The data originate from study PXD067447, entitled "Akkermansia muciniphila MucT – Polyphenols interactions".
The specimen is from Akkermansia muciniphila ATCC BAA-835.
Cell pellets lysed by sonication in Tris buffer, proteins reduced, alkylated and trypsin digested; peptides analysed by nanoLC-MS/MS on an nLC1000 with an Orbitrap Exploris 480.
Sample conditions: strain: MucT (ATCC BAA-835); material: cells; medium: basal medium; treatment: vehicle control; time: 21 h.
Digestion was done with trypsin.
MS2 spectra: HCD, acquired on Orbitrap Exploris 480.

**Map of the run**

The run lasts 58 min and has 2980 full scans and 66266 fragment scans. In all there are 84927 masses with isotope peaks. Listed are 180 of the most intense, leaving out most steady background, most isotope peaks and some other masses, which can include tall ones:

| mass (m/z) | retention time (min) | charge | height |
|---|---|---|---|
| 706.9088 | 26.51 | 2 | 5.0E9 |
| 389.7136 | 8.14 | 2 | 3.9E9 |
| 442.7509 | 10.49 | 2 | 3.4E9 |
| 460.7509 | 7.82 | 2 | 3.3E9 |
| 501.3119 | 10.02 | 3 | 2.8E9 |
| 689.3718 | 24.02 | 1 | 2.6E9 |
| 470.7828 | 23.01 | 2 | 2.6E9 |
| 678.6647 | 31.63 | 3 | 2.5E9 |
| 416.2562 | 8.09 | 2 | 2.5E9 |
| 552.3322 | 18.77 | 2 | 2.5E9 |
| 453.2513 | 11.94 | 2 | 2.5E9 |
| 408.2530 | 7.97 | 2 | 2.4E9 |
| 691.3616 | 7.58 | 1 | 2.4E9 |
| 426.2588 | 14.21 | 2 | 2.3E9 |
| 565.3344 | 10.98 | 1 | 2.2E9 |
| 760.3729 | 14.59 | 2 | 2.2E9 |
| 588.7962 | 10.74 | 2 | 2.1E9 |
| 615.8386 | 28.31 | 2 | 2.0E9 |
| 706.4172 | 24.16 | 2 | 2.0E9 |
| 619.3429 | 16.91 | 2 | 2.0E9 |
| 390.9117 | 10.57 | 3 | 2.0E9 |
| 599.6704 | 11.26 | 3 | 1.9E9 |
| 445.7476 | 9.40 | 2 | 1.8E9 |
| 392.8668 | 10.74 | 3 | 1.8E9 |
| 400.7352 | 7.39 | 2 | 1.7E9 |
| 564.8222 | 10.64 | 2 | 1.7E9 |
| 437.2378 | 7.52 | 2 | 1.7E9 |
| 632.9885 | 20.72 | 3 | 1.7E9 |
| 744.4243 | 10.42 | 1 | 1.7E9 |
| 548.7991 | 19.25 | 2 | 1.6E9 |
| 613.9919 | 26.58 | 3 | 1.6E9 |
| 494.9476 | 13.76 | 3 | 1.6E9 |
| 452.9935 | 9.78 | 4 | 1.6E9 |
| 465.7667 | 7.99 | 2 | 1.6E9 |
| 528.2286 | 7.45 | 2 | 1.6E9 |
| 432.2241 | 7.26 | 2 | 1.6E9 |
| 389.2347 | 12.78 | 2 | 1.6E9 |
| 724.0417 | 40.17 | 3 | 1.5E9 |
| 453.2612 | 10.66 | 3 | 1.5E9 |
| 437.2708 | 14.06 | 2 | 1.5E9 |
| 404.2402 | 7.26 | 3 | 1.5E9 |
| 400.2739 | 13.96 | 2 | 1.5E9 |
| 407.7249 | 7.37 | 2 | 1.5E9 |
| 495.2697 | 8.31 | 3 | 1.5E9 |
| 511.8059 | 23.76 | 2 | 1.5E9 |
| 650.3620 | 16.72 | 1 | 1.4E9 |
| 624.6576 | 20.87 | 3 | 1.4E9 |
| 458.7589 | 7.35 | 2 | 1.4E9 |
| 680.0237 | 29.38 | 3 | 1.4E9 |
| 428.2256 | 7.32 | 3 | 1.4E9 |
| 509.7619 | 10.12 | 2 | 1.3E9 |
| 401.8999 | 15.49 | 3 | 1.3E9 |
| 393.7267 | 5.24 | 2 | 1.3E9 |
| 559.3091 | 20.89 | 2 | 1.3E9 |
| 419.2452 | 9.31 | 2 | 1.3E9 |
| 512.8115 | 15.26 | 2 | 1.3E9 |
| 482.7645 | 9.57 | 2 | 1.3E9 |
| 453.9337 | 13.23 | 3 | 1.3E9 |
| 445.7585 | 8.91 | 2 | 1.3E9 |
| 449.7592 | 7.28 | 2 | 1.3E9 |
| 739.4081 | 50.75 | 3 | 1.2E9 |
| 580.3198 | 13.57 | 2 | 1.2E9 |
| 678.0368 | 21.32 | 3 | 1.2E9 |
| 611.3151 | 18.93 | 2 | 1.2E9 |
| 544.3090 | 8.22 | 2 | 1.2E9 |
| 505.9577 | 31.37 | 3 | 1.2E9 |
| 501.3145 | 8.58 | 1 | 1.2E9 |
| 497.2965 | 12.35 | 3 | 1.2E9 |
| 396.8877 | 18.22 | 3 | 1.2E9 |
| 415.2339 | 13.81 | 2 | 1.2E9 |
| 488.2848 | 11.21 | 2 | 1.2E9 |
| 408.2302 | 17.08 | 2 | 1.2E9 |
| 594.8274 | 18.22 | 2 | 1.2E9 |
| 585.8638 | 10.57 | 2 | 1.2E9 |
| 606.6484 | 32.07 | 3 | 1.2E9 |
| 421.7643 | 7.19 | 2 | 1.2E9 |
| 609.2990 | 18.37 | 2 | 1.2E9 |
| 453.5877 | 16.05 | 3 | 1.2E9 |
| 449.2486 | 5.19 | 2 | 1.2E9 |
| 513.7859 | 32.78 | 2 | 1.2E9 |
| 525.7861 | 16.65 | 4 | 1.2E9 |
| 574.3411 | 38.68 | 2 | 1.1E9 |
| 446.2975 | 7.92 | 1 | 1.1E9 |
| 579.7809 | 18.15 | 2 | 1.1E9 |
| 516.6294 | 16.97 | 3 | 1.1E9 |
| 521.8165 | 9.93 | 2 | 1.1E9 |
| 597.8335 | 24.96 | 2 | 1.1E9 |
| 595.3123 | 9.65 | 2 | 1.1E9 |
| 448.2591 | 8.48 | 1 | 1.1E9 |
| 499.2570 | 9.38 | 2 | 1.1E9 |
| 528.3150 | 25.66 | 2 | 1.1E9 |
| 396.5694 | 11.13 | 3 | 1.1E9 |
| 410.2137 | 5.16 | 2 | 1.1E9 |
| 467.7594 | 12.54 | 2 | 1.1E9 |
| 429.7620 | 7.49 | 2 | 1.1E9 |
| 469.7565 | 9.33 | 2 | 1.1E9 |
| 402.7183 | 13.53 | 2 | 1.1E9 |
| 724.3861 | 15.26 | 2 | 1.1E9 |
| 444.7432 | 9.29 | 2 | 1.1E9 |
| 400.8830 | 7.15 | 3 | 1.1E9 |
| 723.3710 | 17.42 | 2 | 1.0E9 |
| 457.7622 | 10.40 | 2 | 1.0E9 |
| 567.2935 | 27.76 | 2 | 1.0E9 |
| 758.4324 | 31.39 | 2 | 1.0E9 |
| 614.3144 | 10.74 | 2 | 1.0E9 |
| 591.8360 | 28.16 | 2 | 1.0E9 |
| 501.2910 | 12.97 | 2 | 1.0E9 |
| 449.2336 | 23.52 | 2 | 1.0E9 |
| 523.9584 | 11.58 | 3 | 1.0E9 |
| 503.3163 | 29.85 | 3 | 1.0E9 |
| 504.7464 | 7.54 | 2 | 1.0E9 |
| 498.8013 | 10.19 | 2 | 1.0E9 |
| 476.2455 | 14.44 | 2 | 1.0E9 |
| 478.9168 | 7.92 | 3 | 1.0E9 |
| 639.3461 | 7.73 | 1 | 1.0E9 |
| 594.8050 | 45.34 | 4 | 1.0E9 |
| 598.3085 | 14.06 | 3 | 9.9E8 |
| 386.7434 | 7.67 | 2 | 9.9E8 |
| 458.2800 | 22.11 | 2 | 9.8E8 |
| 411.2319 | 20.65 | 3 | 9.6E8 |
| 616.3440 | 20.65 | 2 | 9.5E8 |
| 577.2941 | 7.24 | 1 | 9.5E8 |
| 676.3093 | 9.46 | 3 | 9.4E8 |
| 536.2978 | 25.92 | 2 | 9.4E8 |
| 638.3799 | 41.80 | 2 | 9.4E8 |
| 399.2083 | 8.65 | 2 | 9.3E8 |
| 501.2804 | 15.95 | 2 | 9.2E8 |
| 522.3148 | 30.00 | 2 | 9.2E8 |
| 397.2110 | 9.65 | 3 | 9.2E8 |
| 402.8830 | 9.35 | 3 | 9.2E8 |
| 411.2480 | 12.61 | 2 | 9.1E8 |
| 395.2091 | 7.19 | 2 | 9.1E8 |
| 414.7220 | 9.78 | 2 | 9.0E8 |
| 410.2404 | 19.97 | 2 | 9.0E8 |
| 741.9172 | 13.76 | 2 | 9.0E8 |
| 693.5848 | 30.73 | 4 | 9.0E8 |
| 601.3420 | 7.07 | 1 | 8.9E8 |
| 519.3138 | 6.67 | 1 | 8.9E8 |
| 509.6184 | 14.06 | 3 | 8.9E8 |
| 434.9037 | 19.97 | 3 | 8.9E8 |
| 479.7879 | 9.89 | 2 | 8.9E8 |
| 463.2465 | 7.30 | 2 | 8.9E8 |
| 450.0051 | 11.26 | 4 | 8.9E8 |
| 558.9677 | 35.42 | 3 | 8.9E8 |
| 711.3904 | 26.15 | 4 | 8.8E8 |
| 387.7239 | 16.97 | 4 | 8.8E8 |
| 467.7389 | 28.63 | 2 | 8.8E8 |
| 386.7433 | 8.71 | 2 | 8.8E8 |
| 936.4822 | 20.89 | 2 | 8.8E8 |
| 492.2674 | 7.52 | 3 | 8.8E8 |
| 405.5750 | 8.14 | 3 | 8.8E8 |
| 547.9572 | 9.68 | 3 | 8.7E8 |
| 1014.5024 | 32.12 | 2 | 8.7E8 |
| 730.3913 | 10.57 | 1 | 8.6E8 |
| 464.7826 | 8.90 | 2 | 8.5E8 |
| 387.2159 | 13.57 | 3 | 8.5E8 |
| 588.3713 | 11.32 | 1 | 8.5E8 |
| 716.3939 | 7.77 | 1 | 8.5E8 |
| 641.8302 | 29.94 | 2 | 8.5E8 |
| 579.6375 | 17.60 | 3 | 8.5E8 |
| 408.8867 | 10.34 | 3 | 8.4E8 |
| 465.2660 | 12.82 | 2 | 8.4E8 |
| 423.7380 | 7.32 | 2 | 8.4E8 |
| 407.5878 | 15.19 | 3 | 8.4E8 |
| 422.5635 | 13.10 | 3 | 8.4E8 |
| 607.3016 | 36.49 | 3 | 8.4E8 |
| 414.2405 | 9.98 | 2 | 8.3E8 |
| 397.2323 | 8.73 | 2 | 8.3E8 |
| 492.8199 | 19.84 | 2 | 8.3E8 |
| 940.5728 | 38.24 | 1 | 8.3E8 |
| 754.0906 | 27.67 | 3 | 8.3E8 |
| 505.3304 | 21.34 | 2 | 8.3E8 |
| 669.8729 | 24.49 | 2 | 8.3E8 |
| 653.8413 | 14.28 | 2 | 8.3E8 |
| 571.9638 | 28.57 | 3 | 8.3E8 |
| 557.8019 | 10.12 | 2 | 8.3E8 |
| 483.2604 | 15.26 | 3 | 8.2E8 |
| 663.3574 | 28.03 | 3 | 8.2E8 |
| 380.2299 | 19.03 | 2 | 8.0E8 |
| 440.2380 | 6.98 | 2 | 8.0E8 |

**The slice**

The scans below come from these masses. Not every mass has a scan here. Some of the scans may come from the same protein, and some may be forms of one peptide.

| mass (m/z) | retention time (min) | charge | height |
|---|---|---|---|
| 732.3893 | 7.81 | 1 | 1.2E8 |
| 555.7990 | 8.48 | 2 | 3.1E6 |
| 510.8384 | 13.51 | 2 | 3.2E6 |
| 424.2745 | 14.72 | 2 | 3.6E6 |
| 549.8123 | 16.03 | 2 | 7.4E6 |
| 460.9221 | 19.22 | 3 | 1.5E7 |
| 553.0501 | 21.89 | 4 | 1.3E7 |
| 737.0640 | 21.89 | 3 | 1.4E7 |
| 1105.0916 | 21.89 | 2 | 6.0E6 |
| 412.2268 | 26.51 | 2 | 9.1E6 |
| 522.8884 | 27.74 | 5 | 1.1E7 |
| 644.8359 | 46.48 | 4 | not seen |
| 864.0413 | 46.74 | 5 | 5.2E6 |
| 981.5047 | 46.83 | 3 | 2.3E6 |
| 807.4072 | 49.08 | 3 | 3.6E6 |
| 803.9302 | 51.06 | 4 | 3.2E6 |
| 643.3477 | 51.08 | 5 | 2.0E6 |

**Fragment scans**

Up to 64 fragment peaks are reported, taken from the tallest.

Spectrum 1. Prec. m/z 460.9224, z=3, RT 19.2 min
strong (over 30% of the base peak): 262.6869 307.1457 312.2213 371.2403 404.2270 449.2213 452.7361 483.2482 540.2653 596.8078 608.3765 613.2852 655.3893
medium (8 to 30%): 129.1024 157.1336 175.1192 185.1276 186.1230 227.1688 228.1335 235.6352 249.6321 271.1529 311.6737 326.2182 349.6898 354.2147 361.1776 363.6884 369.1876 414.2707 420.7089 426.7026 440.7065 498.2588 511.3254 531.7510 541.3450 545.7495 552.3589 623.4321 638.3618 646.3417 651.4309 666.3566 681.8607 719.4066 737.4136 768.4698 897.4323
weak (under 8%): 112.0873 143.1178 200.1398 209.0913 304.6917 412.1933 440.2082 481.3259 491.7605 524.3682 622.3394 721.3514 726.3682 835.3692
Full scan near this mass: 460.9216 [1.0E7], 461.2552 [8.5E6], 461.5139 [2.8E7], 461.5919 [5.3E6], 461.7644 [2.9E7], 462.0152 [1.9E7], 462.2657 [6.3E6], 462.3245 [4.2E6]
Suggested sequence: GRFHDLNGIPVR, 99%
Interpreted peaks:
R-17 immonium: 112.0873
y1: 175.1192
y3^2+: 186.1230
internal-LN-28: 200.1398
internal-LN: 228.1335
b4^2+: 249.6321
b5^2+: 307.1457
y3-17: 354.2147
b6^2+: 363.6884
y3: 371.2403
b7-17^2+: 412.1933
b7^2+: 420.7089
b8-17^2+: 440.7065
b8^2+: 449.2213
b4: 498.2588
y5: 541.3450
b5: 613.2852
y6-17: 638.3618
y6: 655.3893
b6: 726.3682
y7: 768.4698
b8: 897.4323

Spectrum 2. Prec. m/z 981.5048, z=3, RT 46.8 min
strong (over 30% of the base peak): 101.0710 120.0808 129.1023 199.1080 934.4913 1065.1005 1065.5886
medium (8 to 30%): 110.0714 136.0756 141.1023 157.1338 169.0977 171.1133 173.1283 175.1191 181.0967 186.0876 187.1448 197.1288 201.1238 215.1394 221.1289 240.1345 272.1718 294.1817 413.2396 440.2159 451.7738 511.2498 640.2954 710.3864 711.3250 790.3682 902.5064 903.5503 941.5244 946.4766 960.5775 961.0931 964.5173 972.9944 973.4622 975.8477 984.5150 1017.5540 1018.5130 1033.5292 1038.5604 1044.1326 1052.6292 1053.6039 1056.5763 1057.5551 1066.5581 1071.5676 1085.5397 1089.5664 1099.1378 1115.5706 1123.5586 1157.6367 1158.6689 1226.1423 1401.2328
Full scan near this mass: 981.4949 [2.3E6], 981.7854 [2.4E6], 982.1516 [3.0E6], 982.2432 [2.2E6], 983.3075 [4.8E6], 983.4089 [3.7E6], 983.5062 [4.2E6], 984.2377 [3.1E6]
Suggested sequence: unidentified

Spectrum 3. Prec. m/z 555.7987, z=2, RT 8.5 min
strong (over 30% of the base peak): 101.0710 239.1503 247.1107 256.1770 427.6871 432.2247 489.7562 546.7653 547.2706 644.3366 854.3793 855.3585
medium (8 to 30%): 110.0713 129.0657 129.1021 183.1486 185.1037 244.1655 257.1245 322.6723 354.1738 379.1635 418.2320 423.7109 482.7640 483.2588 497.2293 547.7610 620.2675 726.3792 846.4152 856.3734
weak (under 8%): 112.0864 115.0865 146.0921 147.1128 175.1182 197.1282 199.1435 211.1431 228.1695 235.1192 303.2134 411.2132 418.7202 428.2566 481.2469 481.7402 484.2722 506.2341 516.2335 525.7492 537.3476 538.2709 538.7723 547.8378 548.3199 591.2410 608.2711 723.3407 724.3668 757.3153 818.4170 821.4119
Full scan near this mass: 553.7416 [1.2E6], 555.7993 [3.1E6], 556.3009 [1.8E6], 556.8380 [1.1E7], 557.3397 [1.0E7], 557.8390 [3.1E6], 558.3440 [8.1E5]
Suggested sequence: GAQPLPEDRK, 99%
Interpreted peaks:
a2: 101.0710
R-17 immonium: 112.0864
b2: 129.0657
y1-18: 129.1021
y1: 147.1128
b3: 257.1245
y2: 303.2134
y5^2+: 322.6723
b4: 354.1738
y8-18^2+: 482.7640
y8-17^2+: 483.2588
y5: 644.3366

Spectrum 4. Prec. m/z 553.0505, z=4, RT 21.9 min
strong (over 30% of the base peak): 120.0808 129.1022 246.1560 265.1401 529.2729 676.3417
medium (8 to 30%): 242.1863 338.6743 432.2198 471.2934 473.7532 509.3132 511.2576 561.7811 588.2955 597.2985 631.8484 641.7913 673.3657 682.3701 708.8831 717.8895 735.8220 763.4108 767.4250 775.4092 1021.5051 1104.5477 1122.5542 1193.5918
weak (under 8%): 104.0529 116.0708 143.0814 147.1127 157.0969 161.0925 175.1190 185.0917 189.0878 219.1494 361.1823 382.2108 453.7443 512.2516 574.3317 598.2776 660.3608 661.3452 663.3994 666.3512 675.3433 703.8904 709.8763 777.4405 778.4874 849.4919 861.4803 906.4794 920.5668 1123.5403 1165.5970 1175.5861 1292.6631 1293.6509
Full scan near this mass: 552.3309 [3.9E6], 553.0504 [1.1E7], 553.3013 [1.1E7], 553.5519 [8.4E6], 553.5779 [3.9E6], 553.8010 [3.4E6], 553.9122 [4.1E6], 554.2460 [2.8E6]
Suggested sequence: LKPGARPLAGGEDTAVFPADAR, 99%
Interpreted peaks:
F immonium: 120.0808
y1: 175.1190
b2: 242.1863
y2: 246.1560
y5^2+: 265.1401
y6^2+: 338.6743
y3: 361.1823
y4: 432.2198
y5-18: 511.2576
y5-17: 512.2516
y5: 529.2729
b12^2+: 574.3317
b13^2+: 631.8484
b14-18^2+: 673.3657
y6: 676.3417
b14^2+: 682.3701
b15-18^2+: 708.8831
b15^2+: 717.8895
b16^2+: 767.4250
y7: 775.4092

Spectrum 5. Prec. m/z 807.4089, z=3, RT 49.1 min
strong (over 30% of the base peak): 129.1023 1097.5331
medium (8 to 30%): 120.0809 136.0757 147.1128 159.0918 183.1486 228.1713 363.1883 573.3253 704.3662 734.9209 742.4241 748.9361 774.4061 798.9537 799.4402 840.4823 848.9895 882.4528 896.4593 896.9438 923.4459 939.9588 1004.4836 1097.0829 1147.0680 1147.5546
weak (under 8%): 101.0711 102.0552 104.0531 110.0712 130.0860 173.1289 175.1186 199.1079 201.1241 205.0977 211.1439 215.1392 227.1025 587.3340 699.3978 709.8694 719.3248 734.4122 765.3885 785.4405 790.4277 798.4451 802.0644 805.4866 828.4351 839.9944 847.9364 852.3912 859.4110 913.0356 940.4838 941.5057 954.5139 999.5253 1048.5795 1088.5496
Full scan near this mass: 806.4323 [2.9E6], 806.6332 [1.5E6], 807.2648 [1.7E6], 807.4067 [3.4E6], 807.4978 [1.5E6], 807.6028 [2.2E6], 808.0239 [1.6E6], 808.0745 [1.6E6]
Suggested sequence: KVWEDMLAVMERLDMPISEK, 90%
Interpreted peaks:
E immonium: 102.0552
M immonium: 104.0531
y1-18: 129.1023
y1-17: 130.0860
y1: 147.1128
W immonium: 159.0918
b2-17: 211.1439
b2: 228.1713
y3: 363.1883
y5: 573.3253
y6: 704.3662

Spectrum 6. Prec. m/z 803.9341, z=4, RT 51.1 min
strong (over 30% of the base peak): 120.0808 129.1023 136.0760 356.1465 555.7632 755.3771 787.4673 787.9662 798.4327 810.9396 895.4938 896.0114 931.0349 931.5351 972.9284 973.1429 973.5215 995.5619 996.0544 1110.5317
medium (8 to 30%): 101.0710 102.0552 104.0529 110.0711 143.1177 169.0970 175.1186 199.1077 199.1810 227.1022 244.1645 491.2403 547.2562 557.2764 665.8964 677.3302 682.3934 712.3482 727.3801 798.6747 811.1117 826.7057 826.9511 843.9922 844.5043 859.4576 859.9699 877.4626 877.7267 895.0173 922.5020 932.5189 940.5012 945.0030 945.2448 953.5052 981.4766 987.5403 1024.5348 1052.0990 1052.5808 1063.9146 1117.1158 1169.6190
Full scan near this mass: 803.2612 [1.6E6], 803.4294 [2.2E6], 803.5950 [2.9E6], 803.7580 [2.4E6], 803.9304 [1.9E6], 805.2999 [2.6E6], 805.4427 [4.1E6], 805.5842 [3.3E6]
Suggested sequence: TNNRAPTPEEIEACLPIIMHEIRVIQPK, 90%
Interpreted peaks:
Q immonium: 101.0710
E immonium: 102.0552
M immonium: 104.0529
H immonium: 110.0711
y1-18: 129.1023
y2: 244.1645
internal-PEE: 356.1465
b9^2+: 491.2403
b10-17^2+: 547.2562
b10^2+: 555.7632
b5: 557.2764
y11^2+: 682.3934
b13^2+: 712.3482
b7: 755.3771
y13^2+: 787.4673
y13^2+ iso1: 787.9662
y14^2+: 843.9922
y16-17^2+: 922.5020
y16^2+: 931.0349
y16^2+ iso1: 931.5351
b9: 981.4766
y17^2+: 995.5619
y18^2+: 1052.0990
b10: 1110.5317

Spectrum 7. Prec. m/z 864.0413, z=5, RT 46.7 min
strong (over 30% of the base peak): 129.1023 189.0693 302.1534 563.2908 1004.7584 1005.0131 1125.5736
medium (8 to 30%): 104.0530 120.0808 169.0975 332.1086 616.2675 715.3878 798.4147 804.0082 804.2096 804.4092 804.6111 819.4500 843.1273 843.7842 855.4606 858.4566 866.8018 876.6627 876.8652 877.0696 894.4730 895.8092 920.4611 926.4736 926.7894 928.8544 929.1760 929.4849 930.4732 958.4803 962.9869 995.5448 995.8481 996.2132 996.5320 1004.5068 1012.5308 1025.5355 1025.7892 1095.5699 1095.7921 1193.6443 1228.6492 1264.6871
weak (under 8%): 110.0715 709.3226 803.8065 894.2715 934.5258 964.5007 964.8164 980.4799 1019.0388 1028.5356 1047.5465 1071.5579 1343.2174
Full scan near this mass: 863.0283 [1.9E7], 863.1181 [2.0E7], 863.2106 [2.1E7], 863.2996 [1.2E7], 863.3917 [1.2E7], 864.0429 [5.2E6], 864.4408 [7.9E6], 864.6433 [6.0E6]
Suggested sequence: no confident match

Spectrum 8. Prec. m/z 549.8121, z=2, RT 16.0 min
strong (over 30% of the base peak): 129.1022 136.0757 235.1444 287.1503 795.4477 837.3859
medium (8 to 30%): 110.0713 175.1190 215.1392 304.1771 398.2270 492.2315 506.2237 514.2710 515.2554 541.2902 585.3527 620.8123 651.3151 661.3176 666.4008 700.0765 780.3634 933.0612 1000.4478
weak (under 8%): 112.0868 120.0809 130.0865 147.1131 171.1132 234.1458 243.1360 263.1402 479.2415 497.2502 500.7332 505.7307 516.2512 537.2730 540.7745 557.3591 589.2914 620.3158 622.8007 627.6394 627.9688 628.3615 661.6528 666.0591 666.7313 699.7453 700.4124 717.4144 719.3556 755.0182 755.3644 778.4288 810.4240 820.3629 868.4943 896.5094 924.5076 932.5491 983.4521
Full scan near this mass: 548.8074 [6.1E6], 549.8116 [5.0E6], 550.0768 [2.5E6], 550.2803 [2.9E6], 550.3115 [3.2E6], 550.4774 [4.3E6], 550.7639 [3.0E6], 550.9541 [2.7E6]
Suggested sequence: FRPALPNQR, 90%
Interpreted peaks:
R-17 immonium: 112.0868
F immonium: 120.0809
y1: 175.1190
b2-17: 287.1503
b2: 304.1771
y7^2+: 398.2270
y4-17: 497.2502
y4: 514.2710
a5: 557.3591
b5: 585.3527
b7-18: 778.4288
y7: 795.4477
a8: 896.5094
b8: 924.5076

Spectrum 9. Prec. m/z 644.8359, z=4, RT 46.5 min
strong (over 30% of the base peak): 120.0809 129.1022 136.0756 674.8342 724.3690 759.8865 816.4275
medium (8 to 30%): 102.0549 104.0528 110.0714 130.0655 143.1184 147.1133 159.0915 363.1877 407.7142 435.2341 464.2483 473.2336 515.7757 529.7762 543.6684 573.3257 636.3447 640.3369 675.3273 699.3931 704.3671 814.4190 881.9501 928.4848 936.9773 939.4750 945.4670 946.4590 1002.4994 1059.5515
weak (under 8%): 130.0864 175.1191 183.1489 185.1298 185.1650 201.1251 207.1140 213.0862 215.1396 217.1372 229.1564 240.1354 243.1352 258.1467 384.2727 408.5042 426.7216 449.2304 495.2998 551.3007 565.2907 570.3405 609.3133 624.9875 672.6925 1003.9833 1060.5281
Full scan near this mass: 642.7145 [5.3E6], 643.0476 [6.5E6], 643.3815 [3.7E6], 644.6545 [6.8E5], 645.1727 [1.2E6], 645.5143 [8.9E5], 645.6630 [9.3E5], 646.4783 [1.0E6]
Compared with scan 5, this peptide measures about 156.11 Da heavier. Shared peaks include scan 5's y1, y3, y5 and y6. Shifted by that mass: that scan's b2 to 384.2727 (b3 here).
Suggested sequence: RKVWEDMLAVMERLDMPISEK, 99%
Interpreted peaks:
E immonium: 102.0549
M immonium: 104.0528
y1-18: 129.1022
y2-17^2+: 130.0655
y1-17: 130.0864
y1: 147.1133
W immonium: 159.0915
internal-LA: 185.1298
internal-IS: 201.1251
y2-18: 258.1467
y3: 363.1877
b3: 384.2727
b6^2+: 407.7142
b7^2+: 473.2336
b8^2+: 529.7762
b9^2+: 565.2907
y5: 573.3257
y10^2+: 609.3133
b15^3+: 624.9875
precursor-18^4+: 640.3369
y11^2+: 674.8342
b5: 699.3931
y6: 704.3671
y12^2+: 724.3690
y13^2+: 759.8865
b6: 814.4190
y14^2+: 816.4275
y15^2+: 881.9501
b15^2+: 936.9773
b7: 945.4670
b16^2+: 1002.4994
y17^2+: 1003.9833

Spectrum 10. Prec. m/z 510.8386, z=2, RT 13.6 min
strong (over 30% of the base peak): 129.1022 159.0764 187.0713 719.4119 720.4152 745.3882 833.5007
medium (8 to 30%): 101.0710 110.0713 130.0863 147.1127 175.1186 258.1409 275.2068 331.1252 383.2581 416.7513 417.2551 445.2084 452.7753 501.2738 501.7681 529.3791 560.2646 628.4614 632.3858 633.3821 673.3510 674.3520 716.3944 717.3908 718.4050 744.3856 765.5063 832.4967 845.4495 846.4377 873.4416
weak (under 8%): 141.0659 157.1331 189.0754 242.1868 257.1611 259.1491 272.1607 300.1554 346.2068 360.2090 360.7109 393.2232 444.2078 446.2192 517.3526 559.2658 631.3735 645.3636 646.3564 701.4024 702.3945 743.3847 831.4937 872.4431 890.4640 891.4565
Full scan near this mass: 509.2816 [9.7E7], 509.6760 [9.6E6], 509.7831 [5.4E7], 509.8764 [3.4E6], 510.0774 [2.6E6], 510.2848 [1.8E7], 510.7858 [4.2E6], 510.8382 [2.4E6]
Suggested sequence: AALHVLIKR, 90%
Interpreted peaks:
H immonium: 110.0713
y1: 175.1186
y6^2+: 383.2581
b4: 393.2232
y4: 529.3791
y6: 765.5063

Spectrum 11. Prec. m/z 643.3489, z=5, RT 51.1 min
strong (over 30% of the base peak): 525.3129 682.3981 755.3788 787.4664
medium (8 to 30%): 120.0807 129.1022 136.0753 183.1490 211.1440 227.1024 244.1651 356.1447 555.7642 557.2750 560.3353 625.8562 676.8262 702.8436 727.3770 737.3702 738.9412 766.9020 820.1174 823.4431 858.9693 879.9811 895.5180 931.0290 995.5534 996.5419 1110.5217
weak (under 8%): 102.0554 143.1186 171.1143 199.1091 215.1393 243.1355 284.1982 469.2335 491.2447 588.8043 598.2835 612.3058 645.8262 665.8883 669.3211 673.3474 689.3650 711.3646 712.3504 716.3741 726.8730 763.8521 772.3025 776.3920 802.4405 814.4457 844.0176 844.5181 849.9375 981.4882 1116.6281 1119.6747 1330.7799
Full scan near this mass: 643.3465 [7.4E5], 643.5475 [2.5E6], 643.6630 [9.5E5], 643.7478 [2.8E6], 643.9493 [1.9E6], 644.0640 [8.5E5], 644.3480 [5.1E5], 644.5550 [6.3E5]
The same neutral mass as scan 6, at another charge and at about the same time. Shared peaks include that scan's b10, b10^2+, b13^2+, y2, y11^2+, y13^2+, y16^2+ and y17^2+.
Suggested sequence: TNNRAPTPEEIEACLPIIMHEIRVIQPK, 99%
Interpreted peaks:
E immonium: 102.0554
y1-18: 129.1022
internal-PT-28: 171.1143
internal-LP-28: 183.1490
internal-PT: 199.1091
internal-LP: 211.1440
internal-EI-28: 215.1393
internal-PE: 227.1024
internal-EI: 243.1355
y2: 244.1651
internal-PEE: 356.1447
internal-PEEI: 469.2335
b9^2+: 491.2447
y13^3+: 525.3129
b10^2+: 555.7642
b5: 557.2750
y9^2+: 560.3353
b11^2+: 612.3058
y10^2+: 625.8562
b12^2+: 676.8262
y11^2+: 682.3981
b13^2+: 712.3504
b7-18: 737.3702
y12^2+: 738.9412
b7: 755.3788
b14^2+: 763.8521
y13^2+: 787.4664
y21^3+: 820.1174
y14^2+: 844.0176
y14^2+ iso1: 844.5181
y15^2+: 895.5180
y16^2+: 931.0290
b9: 981.4882
y17^2+: 995.5534
b10: 1110.5217
y19^2+: 1116.6281
y9: 1119.6747

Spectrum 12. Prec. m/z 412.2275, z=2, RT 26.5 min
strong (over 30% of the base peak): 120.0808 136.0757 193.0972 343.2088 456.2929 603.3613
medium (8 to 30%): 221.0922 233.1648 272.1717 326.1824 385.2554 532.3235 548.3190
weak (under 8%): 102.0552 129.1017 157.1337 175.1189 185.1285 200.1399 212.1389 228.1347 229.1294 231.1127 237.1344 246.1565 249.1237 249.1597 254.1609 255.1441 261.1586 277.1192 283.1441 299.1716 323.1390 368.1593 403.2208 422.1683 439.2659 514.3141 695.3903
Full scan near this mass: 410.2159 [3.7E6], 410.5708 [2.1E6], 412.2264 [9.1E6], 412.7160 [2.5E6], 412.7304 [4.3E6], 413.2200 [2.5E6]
Suggested sequence: GYFLPRA, 95%
Interpreted peaks:
F immonium: 120.0808
Y immonium: 136.0757
a2: 193.0972
b2: 221.0922
y2-17: 229.1294
internal-FL-28: 233.1648
y2: 246.1565
internal-PR: 254.1609
internal-FL: 261.1586
y3-17: 326.1824
y3: 343.2088
b3: 368.1593
precursor-18^2+: 403.2208
y4-17: 439.2659
y4: 456.2929
internal-FLPR: 514.3141
y5: 603.3613

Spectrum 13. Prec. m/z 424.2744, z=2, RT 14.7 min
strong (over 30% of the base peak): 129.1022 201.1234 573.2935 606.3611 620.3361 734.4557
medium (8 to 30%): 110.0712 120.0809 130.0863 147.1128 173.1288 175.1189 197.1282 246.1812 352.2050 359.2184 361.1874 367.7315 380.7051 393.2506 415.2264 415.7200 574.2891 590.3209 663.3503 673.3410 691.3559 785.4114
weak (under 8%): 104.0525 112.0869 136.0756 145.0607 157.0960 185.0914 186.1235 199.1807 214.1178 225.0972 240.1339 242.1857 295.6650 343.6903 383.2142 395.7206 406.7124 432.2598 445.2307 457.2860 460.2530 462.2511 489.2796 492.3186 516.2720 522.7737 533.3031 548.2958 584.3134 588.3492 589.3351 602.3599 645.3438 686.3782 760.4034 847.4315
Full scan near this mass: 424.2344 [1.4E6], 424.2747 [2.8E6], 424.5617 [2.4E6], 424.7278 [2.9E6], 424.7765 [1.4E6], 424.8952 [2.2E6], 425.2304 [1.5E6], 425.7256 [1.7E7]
Suggested sequence: IKNVFVK, 99%
Interpreted peaks:
F immonium: 120.0809
y1-18: 129.1022
y1-17: 130.0863
y1: 147.1128
b2: 242.1857
y2: 246.1812
y6-17^2+: 359.2184
internal-NVF: 361.1874
y6^2+: 367.7315
y3: 393.2506
internal-NVFV: 460.2530
internal-KNVF: 489.2796
y4: 492.3186
y5-17: 589.3351
b5: 602.3599
y5: 606.3611
y6: 734.4557

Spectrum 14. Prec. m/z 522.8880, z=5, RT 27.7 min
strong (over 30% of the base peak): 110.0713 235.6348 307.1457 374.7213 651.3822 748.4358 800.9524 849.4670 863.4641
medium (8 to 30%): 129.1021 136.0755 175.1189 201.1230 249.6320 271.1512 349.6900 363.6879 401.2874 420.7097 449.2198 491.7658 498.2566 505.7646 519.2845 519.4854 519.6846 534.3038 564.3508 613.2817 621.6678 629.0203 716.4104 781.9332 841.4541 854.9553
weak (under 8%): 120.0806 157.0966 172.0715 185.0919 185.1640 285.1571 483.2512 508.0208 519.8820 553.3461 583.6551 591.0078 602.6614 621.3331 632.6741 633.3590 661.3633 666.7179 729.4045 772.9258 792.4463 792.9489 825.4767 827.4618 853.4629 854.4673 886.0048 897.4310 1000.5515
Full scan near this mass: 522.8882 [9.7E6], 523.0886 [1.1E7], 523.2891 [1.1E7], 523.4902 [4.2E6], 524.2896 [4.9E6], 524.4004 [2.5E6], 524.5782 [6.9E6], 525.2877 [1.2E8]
Compared with scan 1, the neutral mass is about 1229.66 Da heavier. Recurring here: that scan's b4^2+, b5, b5^2+, b6^2+, b7^2+, b8, b8^2+ and y1. Moved by the same mass, divided by the ion's charge: that scan's y3^2+ to 800.9524 (y13^2+ here).
Suggested sequence: GRFHDLNGIPVRVTYHPSYLLR, 99%
Interpreted peaks:
H immonium: 110.0713
F immonium: 120.0806
Y immonium: 136.0755
internal-PS-28: 157.0966
internal-NG: 172.0715
y1: 175.1189
internal-PS: 185.0919
internal-VT: 201.1230
b4^2+: 249.6320
internal-LNG: 285.1571
b5^2+: 307.1457
b6^2+: 363.6879
y6^2+: 374.7213
y3: 401.2874
b7^2+: 420.7097
b8^2+: 449.2198
b4: 498.2566
b9^2+: 505.7646
precursor-18^5+: 519.2845
precursor-17^5+: 519.4854
precursor-17^5+ iso1: 519.6846
precursor-17^5+ iso2: 519.8820
y13^3+: 534.3038
internal-PVRVT: 553.3461
y4: 564.3508
y15^3+: 591.0078
b5: 613.2817
b16^3+: 621.6678
y16^3+: 629.0203
y5: 651.3822
y17^3+: 666.7179
internal-PVRVTY: 716.4104
y6: 748.4358
b14-18^2+: 772.9258
b14^2+: 781.9332
y13-17^2+: 792.4463
y13-17^2+ iso1: 792.9489
y13^2+: 800.9524
b15-17^2+: 854.9553
b15^2+: 863.4641
y15^2+: 886.0048
b8: 897.4310

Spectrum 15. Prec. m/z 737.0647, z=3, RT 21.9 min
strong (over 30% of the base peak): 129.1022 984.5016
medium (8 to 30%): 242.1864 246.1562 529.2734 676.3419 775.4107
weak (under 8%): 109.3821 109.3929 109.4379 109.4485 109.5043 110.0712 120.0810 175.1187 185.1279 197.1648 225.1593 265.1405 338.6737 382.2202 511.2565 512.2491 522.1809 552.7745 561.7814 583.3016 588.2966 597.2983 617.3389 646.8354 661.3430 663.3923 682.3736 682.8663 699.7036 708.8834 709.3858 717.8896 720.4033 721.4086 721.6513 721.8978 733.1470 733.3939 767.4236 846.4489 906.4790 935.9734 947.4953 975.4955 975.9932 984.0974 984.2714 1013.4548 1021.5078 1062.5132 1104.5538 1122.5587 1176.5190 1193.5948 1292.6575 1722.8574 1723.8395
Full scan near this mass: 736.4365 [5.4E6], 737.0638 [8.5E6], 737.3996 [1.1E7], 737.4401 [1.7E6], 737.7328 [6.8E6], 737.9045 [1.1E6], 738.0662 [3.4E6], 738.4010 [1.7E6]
Same neutral mass as scan 4, at another charge and at about the same time. Recurring here: scan 4's b16^2+, y1, y2, y5, y5^2+, y6, y6^2+ and y7.
Suggested sequence: LKPGARPLAGGEDTAVFPADAR, 90%
Interpreted peaks:
F immonium: 120.0810
y1: 175.1187
internal-LA: 185.1279
b2-17: 225.1593
b2: 242.1864
y2: 246.1562
y5^2+: 265.1405
y6^2+: 338.6737
internal-PGAR: 382.2202
y5-17: 512.2491
y5: 529.2734
y6: 676.3419
b14^2+: 682.3736
b15-18^2+: 708.8834
b15-18^2+ iso1: 709.3858
b15^2+: 717.8896
b16^2+: 767.4236
y7: 775.4107
y8: 846.4489
y19^2+: 935.9734
y9: 947.4953
y20-18^2+: 975.4955
y20-17^2+: 975.9932
y20^2+: 984.5016
y10: 1062.5132

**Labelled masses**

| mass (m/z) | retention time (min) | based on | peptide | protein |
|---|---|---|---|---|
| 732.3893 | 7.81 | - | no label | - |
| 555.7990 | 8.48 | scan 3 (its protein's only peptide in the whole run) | GAQPLPEDRK | tatC (rests on one peptide) |
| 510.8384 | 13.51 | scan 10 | AALHVLIKR | Phosphatidylserine decarboxylase-related (B2UM27) |
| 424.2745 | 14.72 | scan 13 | IKNVFVK | Phosphatidylserine decarboxylase-related (B2UM27) |
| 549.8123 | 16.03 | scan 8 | FRPALPNQR | Type-4 uracil-DNA glycosylase (B2UR57) |
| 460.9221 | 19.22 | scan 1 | GRFHDLNGIPVR | Type-4 uracil-DNA glycosylase (B2UR57) |
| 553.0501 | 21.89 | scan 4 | LKPGARPLAGGEDTAVFPADAR | Phosphatidylserine decarboxylase-related (B2UM27) |
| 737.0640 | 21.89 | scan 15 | LKPGARPLAGGEDTAVFPADAR | Phosphatidylserine decarboxylase-related (B2UM27) |
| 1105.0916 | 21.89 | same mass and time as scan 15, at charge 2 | LKPGARPLAGGEDTAVFPADAR | Phosphatidylserine decarboxylase-related (B2UM27) |
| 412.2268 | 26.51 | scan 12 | GYFLPRA | Type-4 uracil-DNA glycosylase (B2UR57) |
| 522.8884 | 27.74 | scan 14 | GRFHDLNGIPVRVTYHPSYLLR | Type-4 uracil-DNA glycosylase (B2UR57) |
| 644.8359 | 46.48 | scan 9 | RKVWEDMLAVMERLDMPISEK | Type-4 uracil-DNA glycosylase (B2UR57) |
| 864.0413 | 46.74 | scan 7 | no label | - |
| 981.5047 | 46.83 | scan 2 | no label | - |
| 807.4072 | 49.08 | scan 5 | KVWEDMLAVMERLDMPISEK | Type-4 uracil-DNA glycosylase (B2UR57) |
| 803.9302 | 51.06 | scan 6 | TNNRAPTPEEIEACLPIIMHEIRVIQPK | Type-4 uracil-DNA glycosylase (B2UR57) |
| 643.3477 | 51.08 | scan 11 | TNNRAPTPEEIEACLPIIMHEIRVIQPK | Type-4 uracil-DNA glycosylase (B2UR57) |

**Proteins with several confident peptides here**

- Scans 1, 5, 6, 8, 9, 11, 12 and 14: 7 peptides of Type-4 uracil-DNA glycosylase (Amuc_1116, B2UR57). These scans cover residues 186-222, 247-268, 276-296 and 299-305 of its 305 residues.
- Scans 4, 10, 13 and 15: 3 peptides of Phosphatidylserine decarboxylase-related (Amuc_1652, B2UM27). These scans cover residues 36-44, 96-117 and 127-133 of its 298 residues.